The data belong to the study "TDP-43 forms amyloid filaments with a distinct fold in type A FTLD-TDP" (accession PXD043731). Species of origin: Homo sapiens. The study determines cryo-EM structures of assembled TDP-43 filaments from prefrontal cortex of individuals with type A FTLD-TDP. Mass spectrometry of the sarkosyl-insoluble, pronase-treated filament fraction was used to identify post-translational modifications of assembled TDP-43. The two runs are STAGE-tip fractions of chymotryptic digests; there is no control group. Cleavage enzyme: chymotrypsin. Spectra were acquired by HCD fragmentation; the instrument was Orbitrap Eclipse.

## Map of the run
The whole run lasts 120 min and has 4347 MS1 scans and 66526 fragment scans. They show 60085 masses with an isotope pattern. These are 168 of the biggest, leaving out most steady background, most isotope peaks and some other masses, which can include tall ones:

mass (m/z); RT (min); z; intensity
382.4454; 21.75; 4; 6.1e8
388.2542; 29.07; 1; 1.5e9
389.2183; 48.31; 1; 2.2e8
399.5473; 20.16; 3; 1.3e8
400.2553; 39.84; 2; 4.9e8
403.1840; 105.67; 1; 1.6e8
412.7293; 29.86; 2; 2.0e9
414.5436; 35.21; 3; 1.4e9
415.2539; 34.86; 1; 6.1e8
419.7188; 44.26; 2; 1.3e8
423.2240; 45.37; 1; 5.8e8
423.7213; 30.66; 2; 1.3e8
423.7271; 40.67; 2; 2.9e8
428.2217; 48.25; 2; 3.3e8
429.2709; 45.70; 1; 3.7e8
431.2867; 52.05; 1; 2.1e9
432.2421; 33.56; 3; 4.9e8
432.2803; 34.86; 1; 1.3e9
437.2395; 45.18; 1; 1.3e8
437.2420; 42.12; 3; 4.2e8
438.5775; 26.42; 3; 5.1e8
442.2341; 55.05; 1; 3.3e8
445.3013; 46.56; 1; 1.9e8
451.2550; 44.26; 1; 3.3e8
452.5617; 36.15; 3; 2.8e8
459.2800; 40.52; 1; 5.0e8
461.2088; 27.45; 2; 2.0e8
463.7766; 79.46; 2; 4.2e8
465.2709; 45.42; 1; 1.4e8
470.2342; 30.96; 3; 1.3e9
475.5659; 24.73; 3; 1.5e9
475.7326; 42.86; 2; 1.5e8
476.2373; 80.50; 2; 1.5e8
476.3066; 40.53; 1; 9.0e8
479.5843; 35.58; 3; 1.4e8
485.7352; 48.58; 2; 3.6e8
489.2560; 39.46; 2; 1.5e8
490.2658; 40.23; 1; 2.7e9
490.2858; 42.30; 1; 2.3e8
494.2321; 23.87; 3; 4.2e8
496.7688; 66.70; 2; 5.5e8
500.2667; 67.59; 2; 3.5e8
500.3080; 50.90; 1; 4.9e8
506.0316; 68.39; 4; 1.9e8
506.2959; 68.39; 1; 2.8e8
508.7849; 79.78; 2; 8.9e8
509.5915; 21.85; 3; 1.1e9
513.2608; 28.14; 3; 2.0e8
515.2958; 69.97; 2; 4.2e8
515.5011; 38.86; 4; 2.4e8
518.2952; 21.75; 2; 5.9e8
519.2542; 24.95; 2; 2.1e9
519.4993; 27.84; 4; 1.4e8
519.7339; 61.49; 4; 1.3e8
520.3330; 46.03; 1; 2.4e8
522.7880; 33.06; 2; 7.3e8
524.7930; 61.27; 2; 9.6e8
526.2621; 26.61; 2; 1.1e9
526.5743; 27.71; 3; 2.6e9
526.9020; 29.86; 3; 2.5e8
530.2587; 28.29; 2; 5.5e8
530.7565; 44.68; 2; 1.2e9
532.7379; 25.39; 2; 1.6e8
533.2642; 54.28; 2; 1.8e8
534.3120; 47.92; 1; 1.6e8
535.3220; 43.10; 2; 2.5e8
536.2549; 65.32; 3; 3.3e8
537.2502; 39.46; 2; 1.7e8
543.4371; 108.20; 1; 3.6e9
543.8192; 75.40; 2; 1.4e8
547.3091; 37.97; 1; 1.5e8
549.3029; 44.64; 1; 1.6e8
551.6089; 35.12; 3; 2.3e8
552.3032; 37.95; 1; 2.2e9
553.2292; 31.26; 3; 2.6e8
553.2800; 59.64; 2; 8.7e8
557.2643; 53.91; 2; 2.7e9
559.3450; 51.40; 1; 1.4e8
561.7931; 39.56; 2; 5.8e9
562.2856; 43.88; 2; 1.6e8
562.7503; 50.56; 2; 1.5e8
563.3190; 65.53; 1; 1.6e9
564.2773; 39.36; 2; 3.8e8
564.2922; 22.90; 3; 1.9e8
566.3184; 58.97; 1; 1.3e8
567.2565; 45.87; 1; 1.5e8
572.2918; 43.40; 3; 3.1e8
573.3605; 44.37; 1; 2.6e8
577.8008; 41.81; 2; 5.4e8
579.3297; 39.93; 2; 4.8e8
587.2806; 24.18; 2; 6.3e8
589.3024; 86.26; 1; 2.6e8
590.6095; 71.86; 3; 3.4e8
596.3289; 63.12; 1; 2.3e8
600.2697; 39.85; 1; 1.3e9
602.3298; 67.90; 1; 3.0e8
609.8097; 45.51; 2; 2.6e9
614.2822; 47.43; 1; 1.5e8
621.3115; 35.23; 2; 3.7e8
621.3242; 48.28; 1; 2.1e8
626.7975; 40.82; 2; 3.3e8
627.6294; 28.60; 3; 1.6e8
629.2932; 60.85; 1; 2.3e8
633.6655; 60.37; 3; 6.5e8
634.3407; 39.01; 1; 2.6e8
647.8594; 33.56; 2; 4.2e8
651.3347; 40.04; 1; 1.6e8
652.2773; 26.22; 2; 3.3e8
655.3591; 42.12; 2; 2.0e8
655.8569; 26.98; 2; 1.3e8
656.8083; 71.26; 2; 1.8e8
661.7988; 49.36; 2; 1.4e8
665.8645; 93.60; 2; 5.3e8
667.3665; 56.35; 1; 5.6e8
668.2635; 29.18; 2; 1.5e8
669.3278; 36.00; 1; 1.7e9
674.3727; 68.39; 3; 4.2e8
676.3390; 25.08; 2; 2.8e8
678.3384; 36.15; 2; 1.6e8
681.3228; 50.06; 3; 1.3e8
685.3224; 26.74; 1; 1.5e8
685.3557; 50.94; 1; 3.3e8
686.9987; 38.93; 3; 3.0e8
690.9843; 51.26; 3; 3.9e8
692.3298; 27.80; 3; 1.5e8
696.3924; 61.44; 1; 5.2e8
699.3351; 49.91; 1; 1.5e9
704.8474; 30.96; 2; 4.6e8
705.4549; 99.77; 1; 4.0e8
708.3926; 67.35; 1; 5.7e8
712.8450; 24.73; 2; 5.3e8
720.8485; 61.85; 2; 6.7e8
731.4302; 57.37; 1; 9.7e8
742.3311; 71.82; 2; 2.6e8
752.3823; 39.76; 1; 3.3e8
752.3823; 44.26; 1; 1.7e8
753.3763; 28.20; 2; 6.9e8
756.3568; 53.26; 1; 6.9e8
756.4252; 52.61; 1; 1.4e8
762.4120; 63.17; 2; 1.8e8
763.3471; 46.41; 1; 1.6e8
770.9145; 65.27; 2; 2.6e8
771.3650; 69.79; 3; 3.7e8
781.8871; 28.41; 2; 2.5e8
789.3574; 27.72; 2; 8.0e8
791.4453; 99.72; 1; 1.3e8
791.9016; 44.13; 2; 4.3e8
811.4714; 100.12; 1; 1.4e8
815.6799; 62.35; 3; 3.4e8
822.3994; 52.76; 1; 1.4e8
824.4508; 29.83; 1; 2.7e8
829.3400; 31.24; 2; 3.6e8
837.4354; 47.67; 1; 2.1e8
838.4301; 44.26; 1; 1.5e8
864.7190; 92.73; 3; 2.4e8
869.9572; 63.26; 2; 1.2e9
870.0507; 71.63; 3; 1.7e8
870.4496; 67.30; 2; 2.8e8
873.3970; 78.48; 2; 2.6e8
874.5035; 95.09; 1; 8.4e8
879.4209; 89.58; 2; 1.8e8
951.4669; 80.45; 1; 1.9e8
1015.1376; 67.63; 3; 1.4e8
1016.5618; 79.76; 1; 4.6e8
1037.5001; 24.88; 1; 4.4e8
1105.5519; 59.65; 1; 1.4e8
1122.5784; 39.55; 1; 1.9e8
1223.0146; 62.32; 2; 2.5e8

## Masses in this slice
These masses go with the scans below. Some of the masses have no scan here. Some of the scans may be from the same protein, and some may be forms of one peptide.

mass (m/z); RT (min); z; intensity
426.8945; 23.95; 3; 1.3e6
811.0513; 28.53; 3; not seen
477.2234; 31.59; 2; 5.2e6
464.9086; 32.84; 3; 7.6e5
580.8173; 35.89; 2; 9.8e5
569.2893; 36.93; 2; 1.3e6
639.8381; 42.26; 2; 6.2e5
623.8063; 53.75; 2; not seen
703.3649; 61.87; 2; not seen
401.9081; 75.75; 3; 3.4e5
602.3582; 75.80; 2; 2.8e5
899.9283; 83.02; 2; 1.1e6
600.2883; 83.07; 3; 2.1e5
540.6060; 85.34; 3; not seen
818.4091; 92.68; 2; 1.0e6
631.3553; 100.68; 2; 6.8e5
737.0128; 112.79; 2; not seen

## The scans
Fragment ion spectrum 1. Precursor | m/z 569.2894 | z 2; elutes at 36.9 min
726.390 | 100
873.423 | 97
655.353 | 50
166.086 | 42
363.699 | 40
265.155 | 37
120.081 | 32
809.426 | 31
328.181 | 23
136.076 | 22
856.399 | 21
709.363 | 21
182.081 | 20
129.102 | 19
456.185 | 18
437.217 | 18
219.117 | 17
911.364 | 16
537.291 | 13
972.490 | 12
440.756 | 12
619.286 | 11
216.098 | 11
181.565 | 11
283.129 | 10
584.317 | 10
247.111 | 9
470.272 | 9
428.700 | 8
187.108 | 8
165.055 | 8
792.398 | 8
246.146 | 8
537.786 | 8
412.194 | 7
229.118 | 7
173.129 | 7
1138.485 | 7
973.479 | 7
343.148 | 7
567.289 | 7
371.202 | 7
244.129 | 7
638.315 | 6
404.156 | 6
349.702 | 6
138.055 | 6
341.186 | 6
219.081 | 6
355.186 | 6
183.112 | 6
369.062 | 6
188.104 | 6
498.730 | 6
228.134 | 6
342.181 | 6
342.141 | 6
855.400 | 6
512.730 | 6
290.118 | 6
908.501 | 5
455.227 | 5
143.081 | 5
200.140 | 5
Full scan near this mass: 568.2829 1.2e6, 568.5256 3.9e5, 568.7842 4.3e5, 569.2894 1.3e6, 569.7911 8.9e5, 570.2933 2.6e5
Interpreted peaks: y1 = 166.086; y2 = 265.155; y3 = 412.194; b3 = 371.202; b4 = 470.272; b5 = 584.317; b6 = 655.353; b6²⁺ = 328.181; b7 = 726.390; b7²⁺ = 363.699; b8 = 873.423; b8²⁺ = 437.217; b9 = 972.490; b5-NH3 = 567.289; b7-NH3 = 709.363; b7-NH3²⁺ = 355.186; b8-CH4SO = 809.426; b8-NH3 = 856.399; b8-NH3²⁺ = 428.700; b9-CH4SO = 908.501; p-CH4SO²⁺ = 537.291; int. AA = 143.081; int. AM(ox) = 219.081; int. M(ox)V-CO = 219.117; int. M(ox)V = 247.111; int. AAM(ox) = 290.118; imm F = 120.081
Ranking:
- KQNVNAAM(ox)VF, probability 99%
Source protein: AP-2 complex subunit mu (AP2M1, Q96CW1)

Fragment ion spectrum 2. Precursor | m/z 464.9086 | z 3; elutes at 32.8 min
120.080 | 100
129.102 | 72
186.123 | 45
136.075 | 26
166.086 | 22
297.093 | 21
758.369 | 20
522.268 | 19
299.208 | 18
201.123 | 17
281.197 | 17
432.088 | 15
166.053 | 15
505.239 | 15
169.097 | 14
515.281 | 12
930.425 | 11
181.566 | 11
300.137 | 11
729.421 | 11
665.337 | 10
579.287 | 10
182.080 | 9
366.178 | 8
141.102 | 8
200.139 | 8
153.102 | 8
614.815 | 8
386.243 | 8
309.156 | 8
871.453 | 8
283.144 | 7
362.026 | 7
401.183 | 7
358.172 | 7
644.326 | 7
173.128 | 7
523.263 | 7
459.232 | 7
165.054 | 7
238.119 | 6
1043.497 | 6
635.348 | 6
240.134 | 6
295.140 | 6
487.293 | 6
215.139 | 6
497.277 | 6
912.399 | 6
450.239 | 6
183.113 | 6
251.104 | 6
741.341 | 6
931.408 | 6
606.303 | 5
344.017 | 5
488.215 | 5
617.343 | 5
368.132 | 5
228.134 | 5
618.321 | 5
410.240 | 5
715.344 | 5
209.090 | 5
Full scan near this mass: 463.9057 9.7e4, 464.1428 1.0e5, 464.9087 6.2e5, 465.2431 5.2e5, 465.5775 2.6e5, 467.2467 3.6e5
Interpreted peaks: y1 = 166.086; y4 = 522.268; y5 = 635.348; b2 = 186.123; b3 = 299.208; b4 = 386.243; b5 = 515.281; b6 = 644.326; b7 = 758.369; b8 = 871.453; y4-NH3 = 505.239; y5-NH3 = 618.321; b2-NH3 = 169.097; b3-H2O = 281.197; b3-H2O²⁺ = 141.102; b5-H2O = 497.277; b7-NH3 = 741.341; p-NH3³⁺ = 459.232; int. IS-CO = 173.128; int. IS-H2O = 183.113; int. NI-CO = 200.139; int. IS = 201.123; int. NI = 228.134; imm F = 120.080
Ranking:
- GKISEENIKNNF, probability 99%
Source protein: AP-2 complex subunit mu (AP2M1, Q96CW1)

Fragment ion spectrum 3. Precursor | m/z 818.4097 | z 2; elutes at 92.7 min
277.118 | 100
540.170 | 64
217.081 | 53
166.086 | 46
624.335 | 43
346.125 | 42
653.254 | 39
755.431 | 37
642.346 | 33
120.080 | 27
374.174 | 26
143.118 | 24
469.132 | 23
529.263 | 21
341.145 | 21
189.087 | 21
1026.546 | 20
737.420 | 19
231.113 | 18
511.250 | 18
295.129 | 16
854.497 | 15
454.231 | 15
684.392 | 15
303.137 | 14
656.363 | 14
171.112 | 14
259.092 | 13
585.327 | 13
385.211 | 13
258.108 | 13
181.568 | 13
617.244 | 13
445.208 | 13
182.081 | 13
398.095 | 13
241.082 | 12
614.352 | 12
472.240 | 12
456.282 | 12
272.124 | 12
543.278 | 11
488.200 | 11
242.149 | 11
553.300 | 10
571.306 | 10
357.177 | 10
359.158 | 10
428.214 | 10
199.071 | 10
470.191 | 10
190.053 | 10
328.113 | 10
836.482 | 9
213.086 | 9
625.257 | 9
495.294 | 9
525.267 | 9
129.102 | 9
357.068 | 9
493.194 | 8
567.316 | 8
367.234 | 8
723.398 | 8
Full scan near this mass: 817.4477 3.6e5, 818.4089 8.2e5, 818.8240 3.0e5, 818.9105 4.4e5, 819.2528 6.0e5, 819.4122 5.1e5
Interpreted peaks: y1 = 166.086; y2 = 295.129; b2 = 171.112; b3 = 242.149; b5 = 428.214; b6 = 529.263; b7 = 642.346; b8 = 755.431; b9 = 854.497; b11 = 1026.546; y2-H2O = 277.118; y4-H2O = 493.194; b6-H2O = 511.250; b7-H2O = 624.335; b8-H2O = 737.420; b9-H2O = 836.482; a2 = 143.118; a7 = 614.352; int. AGE = 258.108; int. VDG = 272.124; int. SEE-H2O = 328.113; int. SEE = 346.125; int. VAGE = 357.177; int. AGET = 359.158; int. LVDG = 385.211; imm F = 120.080
Ranking:
- AVAGETILVDGVSEEF, probability 99%
Source protein: Tenascin-R (TNR, Q92752)

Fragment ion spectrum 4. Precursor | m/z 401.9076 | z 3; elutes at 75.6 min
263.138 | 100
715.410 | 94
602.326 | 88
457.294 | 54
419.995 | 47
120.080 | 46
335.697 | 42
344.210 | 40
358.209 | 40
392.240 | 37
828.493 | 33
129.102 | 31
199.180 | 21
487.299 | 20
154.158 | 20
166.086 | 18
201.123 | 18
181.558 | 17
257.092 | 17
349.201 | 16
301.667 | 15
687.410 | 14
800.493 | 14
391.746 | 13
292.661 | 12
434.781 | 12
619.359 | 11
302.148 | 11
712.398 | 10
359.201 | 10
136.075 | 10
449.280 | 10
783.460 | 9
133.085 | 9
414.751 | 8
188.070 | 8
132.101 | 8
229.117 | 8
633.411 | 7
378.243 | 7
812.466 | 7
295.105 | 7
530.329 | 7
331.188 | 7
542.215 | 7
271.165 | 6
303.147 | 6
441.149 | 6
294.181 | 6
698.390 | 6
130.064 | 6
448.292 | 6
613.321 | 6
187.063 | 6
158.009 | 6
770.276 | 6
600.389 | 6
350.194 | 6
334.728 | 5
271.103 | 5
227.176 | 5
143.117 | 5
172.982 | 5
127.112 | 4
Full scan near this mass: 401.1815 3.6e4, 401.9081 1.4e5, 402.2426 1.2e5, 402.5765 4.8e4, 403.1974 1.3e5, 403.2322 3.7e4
Interpreted peaks: y1 = 166.086; y2 = 263.138; b3 = 359.201; b4 = 487.299; b5 = 602.326; b5²⁺ = 301.667; b6 = 715.410; b6²⁺ = 358.209; b7 = 828.493; b7²⁺ = 414.751; b5-H2O²⁺ = 292.661; b6-NH3 = 698.390; b6-H2O²⁺ = 349.201; a6 = 687.410; a7 = 800.493; int. II-CO = 199.180; int. DI-CO = 201.123; int. II = 227.176; int. DI = 229.117; imm F = 120.080
Ranking:
- RTTKDIILPF, probability 99%
Source protein: AP-2 complex subunit mu (AP2M1, Q96CW1)

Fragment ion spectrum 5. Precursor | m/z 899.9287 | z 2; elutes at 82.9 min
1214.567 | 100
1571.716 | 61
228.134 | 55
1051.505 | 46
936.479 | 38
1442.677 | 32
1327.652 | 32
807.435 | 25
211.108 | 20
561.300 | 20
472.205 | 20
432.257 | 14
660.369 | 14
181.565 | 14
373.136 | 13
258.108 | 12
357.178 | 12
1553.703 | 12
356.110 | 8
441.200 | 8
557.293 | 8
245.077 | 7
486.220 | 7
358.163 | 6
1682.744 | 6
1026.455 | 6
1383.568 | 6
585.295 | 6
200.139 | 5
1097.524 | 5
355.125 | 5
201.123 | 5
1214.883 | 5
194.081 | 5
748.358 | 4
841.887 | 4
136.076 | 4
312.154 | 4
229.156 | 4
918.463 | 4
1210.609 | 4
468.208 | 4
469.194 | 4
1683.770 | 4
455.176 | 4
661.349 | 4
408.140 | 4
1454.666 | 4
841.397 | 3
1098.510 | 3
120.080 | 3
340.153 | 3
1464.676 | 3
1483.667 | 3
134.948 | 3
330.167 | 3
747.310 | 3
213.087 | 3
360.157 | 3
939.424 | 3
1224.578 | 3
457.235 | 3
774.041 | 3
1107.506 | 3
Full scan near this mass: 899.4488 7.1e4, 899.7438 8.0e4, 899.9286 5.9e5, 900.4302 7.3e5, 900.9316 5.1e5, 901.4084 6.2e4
Interpreted peaks: y4 = 432.257; y5 = 561.300; y6 = 660.369; y7 = 807.435; y8 = 936.479; y9 = 1051.505; y10 = 1214.567; y11 = 1327.652; y12 = 1442.677; y13 = 1571.716; b2 = 228.134; b3 = 357.178; b4 = 472.205; b5 = 585.295; b6 = 748.358; y8-H2O = 918.463; y13-H2O = 1553.703; y14-NH3 = 1682.744; y14-H2O²⁺ = 841.397; y14-NH3²⁺ = 841.887; b2-NH3 = 211.108; b3-NH3 = 340.153; b4-NH3 = 455.176; a2 = 200.139; a5 = 557.293; int. ED = 245.077; int. QE = 258.108; int. QED-H2O = 355.125; int. EDI = 358.163; int. QED = 373.136; int. YDE = 408.140; int. QEDI = 486.220; imm F = 120.080; imm Y = 136.076
Ranking:
- VQEDIYDEFVERSVA, probability 99%
Source protein: Aldehyde dehydrogenase, mitochondrial (ALDH2, P05091)

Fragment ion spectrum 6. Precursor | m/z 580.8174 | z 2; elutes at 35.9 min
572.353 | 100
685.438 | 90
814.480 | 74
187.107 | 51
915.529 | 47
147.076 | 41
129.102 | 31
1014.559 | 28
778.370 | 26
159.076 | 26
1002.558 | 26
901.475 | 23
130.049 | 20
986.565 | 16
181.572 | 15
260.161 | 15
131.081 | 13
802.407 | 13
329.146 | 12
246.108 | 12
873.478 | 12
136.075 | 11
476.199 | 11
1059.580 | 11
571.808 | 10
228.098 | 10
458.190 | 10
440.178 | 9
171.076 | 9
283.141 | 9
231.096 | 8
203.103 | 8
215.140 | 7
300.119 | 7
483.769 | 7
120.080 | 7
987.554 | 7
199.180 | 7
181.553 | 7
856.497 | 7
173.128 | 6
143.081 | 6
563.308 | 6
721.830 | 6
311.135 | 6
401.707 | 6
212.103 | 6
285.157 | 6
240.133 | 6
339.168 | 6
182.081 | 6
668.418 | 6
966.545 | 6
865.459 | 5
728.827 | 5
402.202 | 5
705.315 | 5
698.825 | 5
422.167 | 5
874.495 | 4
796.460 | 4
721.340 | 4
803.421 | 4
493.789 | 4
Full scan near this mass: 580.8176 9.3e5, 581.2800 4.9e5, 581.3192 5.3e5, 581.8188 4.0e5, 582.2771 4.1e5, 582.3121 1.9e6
Interpreted peaks: y1 = 147.076; y2 = 260.161; y5 = 572.353; y6 = 685.438; y7 = 814.480; y8 = 915.529; y9 = 1002.558; y10 = 1059.580; b2 = 159.076; b3 = 246.108; b5 = 476.199; b8 = 802.407; b8²⁺ = 401.707; b9 = 901.475; b10 = 1014.559; y1-NH3 = 130.049; b3-H2O = 228.098; b4-H2O = 329.146; b5-H2O = 458.190; a2 = 131.081; a9 = 873.478; a10 = 986.565; p-H2O²⁺ = 571.808; int. TE-CO = 203.103; int. TE = 231.096
Ranking:
- TGSTEIGRVIQ, probability 99%
Source protein: Aldehyde dehydrogenase, mitochondrial (ALDH2, P05091)

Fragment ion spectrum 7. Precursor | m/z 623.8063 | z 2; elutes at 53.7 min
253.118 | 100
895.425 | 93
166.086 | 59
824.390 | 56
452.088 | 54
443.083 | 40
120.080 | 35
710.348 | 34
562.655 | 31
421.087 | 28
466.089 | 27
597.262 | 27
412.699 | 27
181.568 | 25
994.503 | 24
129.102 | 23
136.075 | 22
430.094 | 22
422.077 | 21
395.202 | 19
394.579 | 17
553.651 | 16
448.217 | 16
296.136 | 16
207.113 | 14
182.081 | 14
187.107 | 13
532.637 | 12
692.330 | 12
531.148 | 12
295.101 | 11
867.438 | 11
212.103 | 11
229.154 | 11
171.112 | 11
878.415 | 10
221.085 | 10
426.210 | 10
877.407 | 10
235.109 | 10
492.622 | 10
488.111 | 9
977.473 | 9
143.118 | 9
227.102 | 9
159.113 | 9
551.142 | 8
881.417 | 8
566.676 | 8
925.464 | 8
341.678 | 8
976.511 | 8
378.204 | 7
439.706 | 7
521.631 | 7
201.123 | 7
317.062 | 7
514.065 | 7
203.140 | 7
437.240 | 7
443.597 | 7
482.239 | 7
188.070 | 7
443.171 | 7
Interpreted peaks: y1 = 166.086; y2 = 253.118; b3 = 296.136; b4 = 395.202; b5 = 482.239; b6 = 597.262; b7 = 710.348; b8 = 824.390; b8²⁺ = 412.699; b9 = 895.425; b9²⁺ = 448.217; b10 = 994.503; y2-H2O = 235.109; b7-H2O = 692.330; b9-H2O = 877.407; b9-NH3²⁺ = 439.706; b10-NH3 = 977.473; a9 = 867.438; int. AV-CO = 143.118; int. VS-CO = 159.113; int. AV = 171.112; int. VS = 187.107; imm F = 120.080; b9-H2O isotope = 878.415
Ranking:
- TGHVSDINAVSF, probability 99%
Source protein: Guanine nucleotide-binding protein subunit beta-4 (GNB4, Q9HAV0)

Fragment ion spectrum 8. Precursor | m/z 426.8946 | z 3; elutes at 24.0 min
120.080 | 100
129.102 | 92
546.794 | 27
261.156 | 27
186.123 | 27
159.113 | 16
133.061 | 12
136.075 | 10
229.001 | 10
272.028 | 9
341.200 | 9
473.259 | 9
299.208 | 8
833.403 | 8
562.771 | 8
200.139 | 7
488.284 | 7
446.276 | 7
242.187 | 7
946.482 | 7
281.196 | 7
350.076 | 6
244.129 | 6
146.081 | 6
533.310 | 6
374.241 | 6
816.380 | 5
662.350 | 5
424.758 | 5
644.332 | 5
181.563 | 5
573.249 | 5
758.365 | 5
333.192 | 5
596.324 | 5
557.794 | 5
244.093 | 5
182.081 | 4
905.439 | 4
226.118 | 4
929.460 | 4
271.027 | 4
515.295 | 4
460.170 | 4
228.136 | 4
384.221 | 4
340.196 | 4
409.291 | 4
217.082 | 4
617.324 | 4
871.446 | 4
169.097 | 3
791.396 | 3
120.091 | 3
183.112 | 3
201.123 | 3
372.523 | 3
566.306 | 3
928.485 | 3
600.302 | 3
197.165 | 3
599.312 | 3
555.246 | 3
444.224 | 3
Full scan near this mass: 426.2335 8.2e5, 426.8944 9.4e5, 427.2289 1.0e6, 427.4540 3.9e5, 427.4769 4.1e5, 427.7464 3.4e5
Interpreted peaks: y1 = 133.061; y2 = 261.156; y3 = 374.241; y4 = 488.284; y5 = 617.324; y7 = 833.403; y8 = 946.482; y10²⁺ = 566.306; b3 = 333.192; b4 = 446.276; b5 = 533.310; b6 = 662.350; b7 = 791.396; b8 = 905.439; y2-NH3 = 244.129; y5-H2O = 599.312; y5-NH3 = 600.302; y7-NH3 = 816.380; y8-H2O = 928.485; y8-NH3 = 929.460; y10-NH3²⁺ = 557.794; b5-H2O = 515.295; b6-H2O = 644.332; b8-H2O²⁺ = 444.224; int. IS-H2O = 183.112; int. GK = 186.123; int. NI-CO = 200.139; int. IS = 201.123; int. SE = 217.082; int. NI = 228.136; int. KI = 242.187; int. EN = 244.093; int. GKI = 299.208; int. SEEN = 460.170; imm F = 120.080
Ranking:
- FGKISEENIKN, probability 99%
Source protein: AP-2 complex subunit mu (AP2M1, Q96CW1)

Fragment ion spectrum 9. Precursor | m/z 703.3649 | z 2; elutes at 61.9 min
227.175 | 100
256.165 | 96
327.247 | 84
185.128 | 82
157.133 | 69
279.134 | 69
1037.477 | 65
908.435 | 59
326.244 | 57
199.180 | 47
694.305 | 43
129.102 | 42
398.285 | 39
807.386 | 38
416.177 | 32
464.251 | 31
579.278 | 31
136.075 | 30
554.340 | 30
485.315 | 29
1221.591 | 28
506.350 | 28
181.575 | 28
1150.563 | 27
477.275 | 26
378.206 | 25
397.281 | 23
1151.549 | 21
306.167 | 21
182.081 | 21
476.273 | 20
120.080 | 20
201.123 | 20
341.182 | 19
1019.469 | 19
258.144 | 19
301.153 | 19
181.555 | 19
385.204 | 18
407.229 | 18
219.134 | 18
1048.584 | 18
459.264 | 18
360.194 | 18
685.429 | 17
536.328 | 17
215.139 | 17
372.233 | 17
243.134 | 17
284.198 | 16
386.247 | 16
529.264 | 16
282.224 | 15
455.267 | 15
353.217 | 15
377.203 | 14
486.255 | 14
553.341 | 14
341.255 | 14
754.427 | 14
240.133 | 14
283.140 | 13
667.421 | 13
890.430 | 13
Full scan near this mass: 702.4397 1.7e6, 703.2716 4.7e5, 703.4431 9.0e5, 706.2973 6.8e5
Interpreted peaks: y1 = 182.081; y2 = 279.134; y3 = 407.229; y4 = 464.251; y5 = 579.278; y6 = 694.305; y7 = 807.386; y8 = 908.435; y9 = 1037.477; y10 = 1150.563; y11 = 1221.591; b2 = 185.128; b3 = 256.165; y8-H2O = 890.430; y9-H2O = 1019.469; a2 = 157.133; int. N(deam)GK = 301.153; int. DN(deam)GK = 416.177; imm Y = 136.075
Ranking:
- LAALETLDN(deam)GKPY, probability 99%
Source protein: Aldehyde dehydrogenase, mitochondrial (ALDH2, P05091)

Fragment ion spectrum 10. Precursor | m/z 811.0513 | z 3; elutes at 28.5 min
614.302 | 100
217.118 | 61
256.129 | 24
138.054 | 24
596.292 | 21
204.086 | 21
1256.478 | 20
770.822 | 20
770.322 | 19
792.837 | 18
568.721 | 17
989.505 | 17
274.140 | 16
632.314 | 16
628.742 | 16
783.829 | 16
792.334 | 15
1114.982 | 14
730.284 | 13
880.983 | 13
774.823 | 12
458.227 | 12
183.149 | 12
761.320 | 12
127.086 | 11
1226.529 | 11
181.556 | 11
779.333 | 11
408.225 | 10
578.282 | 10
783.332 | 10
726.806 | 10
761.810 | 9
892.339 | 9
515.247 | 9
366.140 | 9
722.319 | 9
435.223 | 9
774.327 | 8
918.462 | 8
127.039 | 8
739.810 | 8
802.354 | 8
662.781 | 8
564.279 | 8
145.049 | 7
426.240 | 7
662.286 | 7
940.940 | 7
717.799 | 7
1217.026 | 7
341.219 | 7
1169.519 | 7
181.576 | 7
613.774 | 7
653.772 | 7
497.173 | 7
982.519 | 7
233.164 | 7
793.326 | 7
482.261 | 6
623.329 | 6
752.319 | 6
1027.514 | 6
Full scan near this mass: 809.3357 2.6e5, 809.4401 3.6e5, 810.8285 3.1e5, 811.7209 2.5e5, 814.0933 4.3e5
Interpreted peaks: none
Ranking: none found

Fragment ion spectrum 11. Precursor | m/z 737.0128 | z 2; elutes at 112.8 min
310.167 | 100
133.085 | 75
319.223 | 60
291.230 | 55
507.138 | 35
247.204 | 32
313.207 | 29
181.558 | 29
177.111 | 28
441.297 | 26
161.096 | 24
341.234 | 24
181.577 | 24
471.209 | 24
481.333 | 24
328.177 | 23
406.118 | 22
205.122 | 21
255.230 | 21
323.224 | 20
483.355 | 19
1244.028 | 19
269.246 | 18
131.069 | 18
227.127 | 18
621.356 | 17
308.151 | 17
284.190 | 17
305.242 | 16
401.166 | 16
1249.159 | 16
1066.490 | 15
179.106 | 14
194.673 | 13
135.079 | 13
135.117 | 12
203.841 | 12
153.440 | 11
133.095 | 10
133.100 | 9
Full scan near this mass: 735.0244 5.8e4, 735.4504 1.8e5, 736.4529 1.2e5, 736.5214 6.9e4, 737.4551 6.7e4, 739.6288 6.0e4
Interpreted peaks: none
Ranking: no reliable match

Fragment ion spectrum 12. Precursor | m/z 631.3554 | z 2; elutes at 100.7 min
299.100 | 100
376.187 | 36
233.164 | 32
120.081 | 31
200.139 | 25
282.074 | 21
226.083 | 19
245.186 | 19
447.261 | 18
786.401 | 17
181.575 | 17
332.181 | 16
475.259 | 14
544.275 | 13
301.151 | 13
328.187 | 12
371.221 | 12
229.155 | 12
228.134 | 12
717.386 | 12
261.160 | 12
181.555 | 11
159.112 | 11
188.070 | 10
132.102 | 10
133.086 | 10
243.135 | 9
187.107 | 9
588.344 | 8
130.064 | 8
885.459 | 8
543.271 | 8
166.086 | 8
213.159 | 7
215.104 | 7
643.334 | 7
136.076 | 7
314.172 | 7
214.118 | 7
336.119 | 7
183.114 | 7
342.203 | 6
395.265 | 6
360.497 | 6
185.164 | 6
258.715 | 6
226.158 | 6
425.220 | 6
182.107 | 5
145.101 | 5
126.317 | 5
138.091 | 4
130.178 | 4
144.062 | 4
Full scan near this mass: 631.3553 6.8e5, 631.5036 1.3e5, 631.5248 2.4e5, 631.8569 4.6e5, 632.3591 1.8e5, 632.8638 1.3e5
Interpreted peaks: y1 = 132.102; y2 = 245.186; b2 = 261.160; b3 = 376.187; b4 = 475.259; b5 = 588.344; b6 = 717.386; y3-NH3 = 342.203; b7-H2O = 786.401; b8-H2O = 885.459; a2 = 233.164; a4 = 447.261; int. SVN = 301.151; int. LDV = 328.187; imm F = 120.081
Ranking:
- FLDVLESVNLL, probability 98%
Source protein: AP-2 complex subunit mu (AP2M1, Q96CW1) (or a close relative)

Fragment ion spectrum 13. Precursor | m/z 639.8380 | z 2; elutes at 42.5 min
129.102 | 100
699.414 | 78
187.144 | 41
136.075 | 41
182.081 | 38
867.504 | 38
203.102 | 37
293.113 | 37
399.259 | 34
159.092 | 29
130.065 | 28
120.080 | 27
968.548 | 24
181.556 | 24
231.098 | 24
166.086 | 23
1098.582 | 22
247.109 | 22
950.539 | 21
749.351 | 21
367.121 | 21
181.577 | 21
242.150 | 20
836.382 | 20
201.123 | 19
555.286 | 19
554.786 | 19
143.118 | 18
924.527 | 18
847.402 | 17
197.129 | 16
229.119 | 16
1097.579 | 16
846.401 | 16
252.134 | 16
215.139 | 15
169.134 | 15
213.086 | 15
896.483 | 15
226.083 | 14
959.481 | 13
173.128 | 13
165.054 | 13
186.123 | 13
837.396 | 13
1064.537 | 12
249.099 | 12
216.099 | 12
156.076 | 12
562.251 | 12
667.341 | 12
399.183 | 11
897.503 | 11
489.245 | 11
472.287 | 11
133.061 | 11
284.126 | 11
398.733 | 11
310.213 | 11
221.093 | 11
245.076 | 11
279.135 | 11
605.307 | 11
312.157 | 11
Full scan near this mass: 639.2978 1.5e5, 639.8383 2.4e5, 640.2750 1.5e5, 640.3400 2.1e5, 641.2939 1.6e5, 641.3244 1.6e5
Interpreted peaks: y1 = 182.081; y9 = 1064.537; b2 = 215.139; b4 = 472.287; b6 = 699.414; b7²⁺ = 398.733; b8 = 867.504; b9 = 968.548; y2-H2O = 293.113; y5-H2O = 562.251; b2-H2O = 197.129; b9-H2O = 950.539; a2 = 187.144; imm Y = 136.075
Ranking:
- TITRLNPATEY, probability 99%
Source protein: Tenascin-R (TNR, Q92752)

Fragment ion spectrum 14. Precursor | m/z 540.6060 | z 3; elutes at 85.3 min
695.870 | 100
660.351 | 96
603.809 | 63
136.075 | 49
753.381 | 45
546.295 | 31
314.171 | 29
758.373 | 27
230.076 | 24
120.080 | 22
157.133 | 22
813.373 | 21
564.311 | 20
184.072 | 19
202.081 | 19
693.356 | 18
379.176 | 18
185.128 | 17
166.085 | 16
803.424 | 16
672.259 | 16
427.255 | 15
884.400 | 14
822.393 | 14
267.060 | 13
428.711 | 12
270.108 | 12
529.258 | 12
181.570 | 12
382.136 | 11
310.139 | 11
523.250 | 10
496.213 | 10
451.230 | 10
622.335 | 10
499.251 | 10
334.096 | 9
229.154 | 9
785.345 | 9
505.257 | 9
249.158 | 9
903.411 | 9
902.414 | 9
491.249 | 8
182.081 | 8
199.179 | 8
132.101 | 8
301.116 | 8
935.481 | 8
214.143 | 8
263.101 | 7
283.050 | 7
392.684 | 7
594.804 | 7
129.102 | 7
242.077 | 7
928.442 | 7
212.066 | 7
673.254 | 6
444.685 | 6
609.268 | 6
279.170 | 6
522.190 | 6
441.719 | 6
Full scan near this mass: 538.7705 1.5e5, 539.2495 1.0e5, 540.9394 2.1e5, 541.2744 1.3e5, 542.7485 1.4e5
Interpreted peaks: y1 = 166.085; y3 = 451.230; y4 = 564.311; y5 = 693.356; y6 = 822.393; y7 = 935.481; y8²⁺ = 546.295; y9²⁺ = 603.809; y10²⁺ = 660.351; y11²⁺ = 695.870; y12²⁺ = 753.381; b2 = 230.076; b3 = 301.116; y9-H2O²⁺ = 594.804; b2-H2O = 212.066; a2 = 202.081; int. AL-CO = 157.133; int. AL = 185.128; imm F = 120.080
Ranking:
- NDALDRLEELREF, probability 99%
Source protein: Dystonin (DST, Q03001)

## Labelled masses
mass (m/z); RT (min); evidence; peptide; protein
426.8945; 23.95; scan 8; FGKISEENIKN; AP2M1
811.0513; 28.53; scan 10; unlabelled; -
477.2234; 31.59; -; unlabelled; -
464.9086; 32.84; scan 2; GKISEENIKNNF; AP2M1
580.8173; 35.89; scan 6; TGSTEIGRVIQ; ALDH2
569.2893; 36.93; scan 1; KQNVNAAM(ox)VF; AP2M1
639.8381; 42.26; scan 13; TITRLNPATEY; TNR
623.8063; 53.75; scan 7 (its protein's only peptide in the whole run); TGHVSDINAVSF; GNB4 (rests on one peptide)
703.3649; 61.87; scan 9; LAALETLDN(deam)GKPY; ALDH2
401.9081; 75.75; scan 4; RTTKDIILPF; AP2M1
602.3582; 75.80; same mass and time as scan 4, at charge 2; RTTKDIILPF; AP2M1
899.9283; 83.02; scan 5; VQEDIYDEFVERSVA; ALDH2
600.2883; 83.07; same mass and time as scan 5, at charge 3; VQEDIYDEFVERSVA; ALDH2
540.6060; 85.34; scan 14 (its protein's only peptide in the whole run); NDALDRLEELREF; DST (rests on one peptide)
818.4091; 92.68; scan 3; AVAGETILVDGVSEEF; TNR
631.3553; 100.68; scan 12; FLDVLESVNLL; AP2M1 (or a close relative)
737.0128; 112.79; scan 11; unlabelled; -

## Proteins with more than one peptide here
- Scans 1, 2, 4, 8 and 12: 5 peptides of AP-2 complex subunit mu (AP2M1, Q96CW1). These scans cover residues 70-79, 93-105, 174-184 and 278-287 of its 435 residues. 1 of the peptides could also come from a close relative.
- Scans 3 and 13: 2 peptides of Tenascin-R (TNR, Q92752). These scans cover residues 919-929 and 991-1006 of its 1358 residues.
- Scans 5, 6 and 9: 3 peptides of Aldehyde dehydrogenase, mitochondrial (ALDH2, P05091). These scans cover residues 119-131, 261-271 and 327-341 of its 517 residues.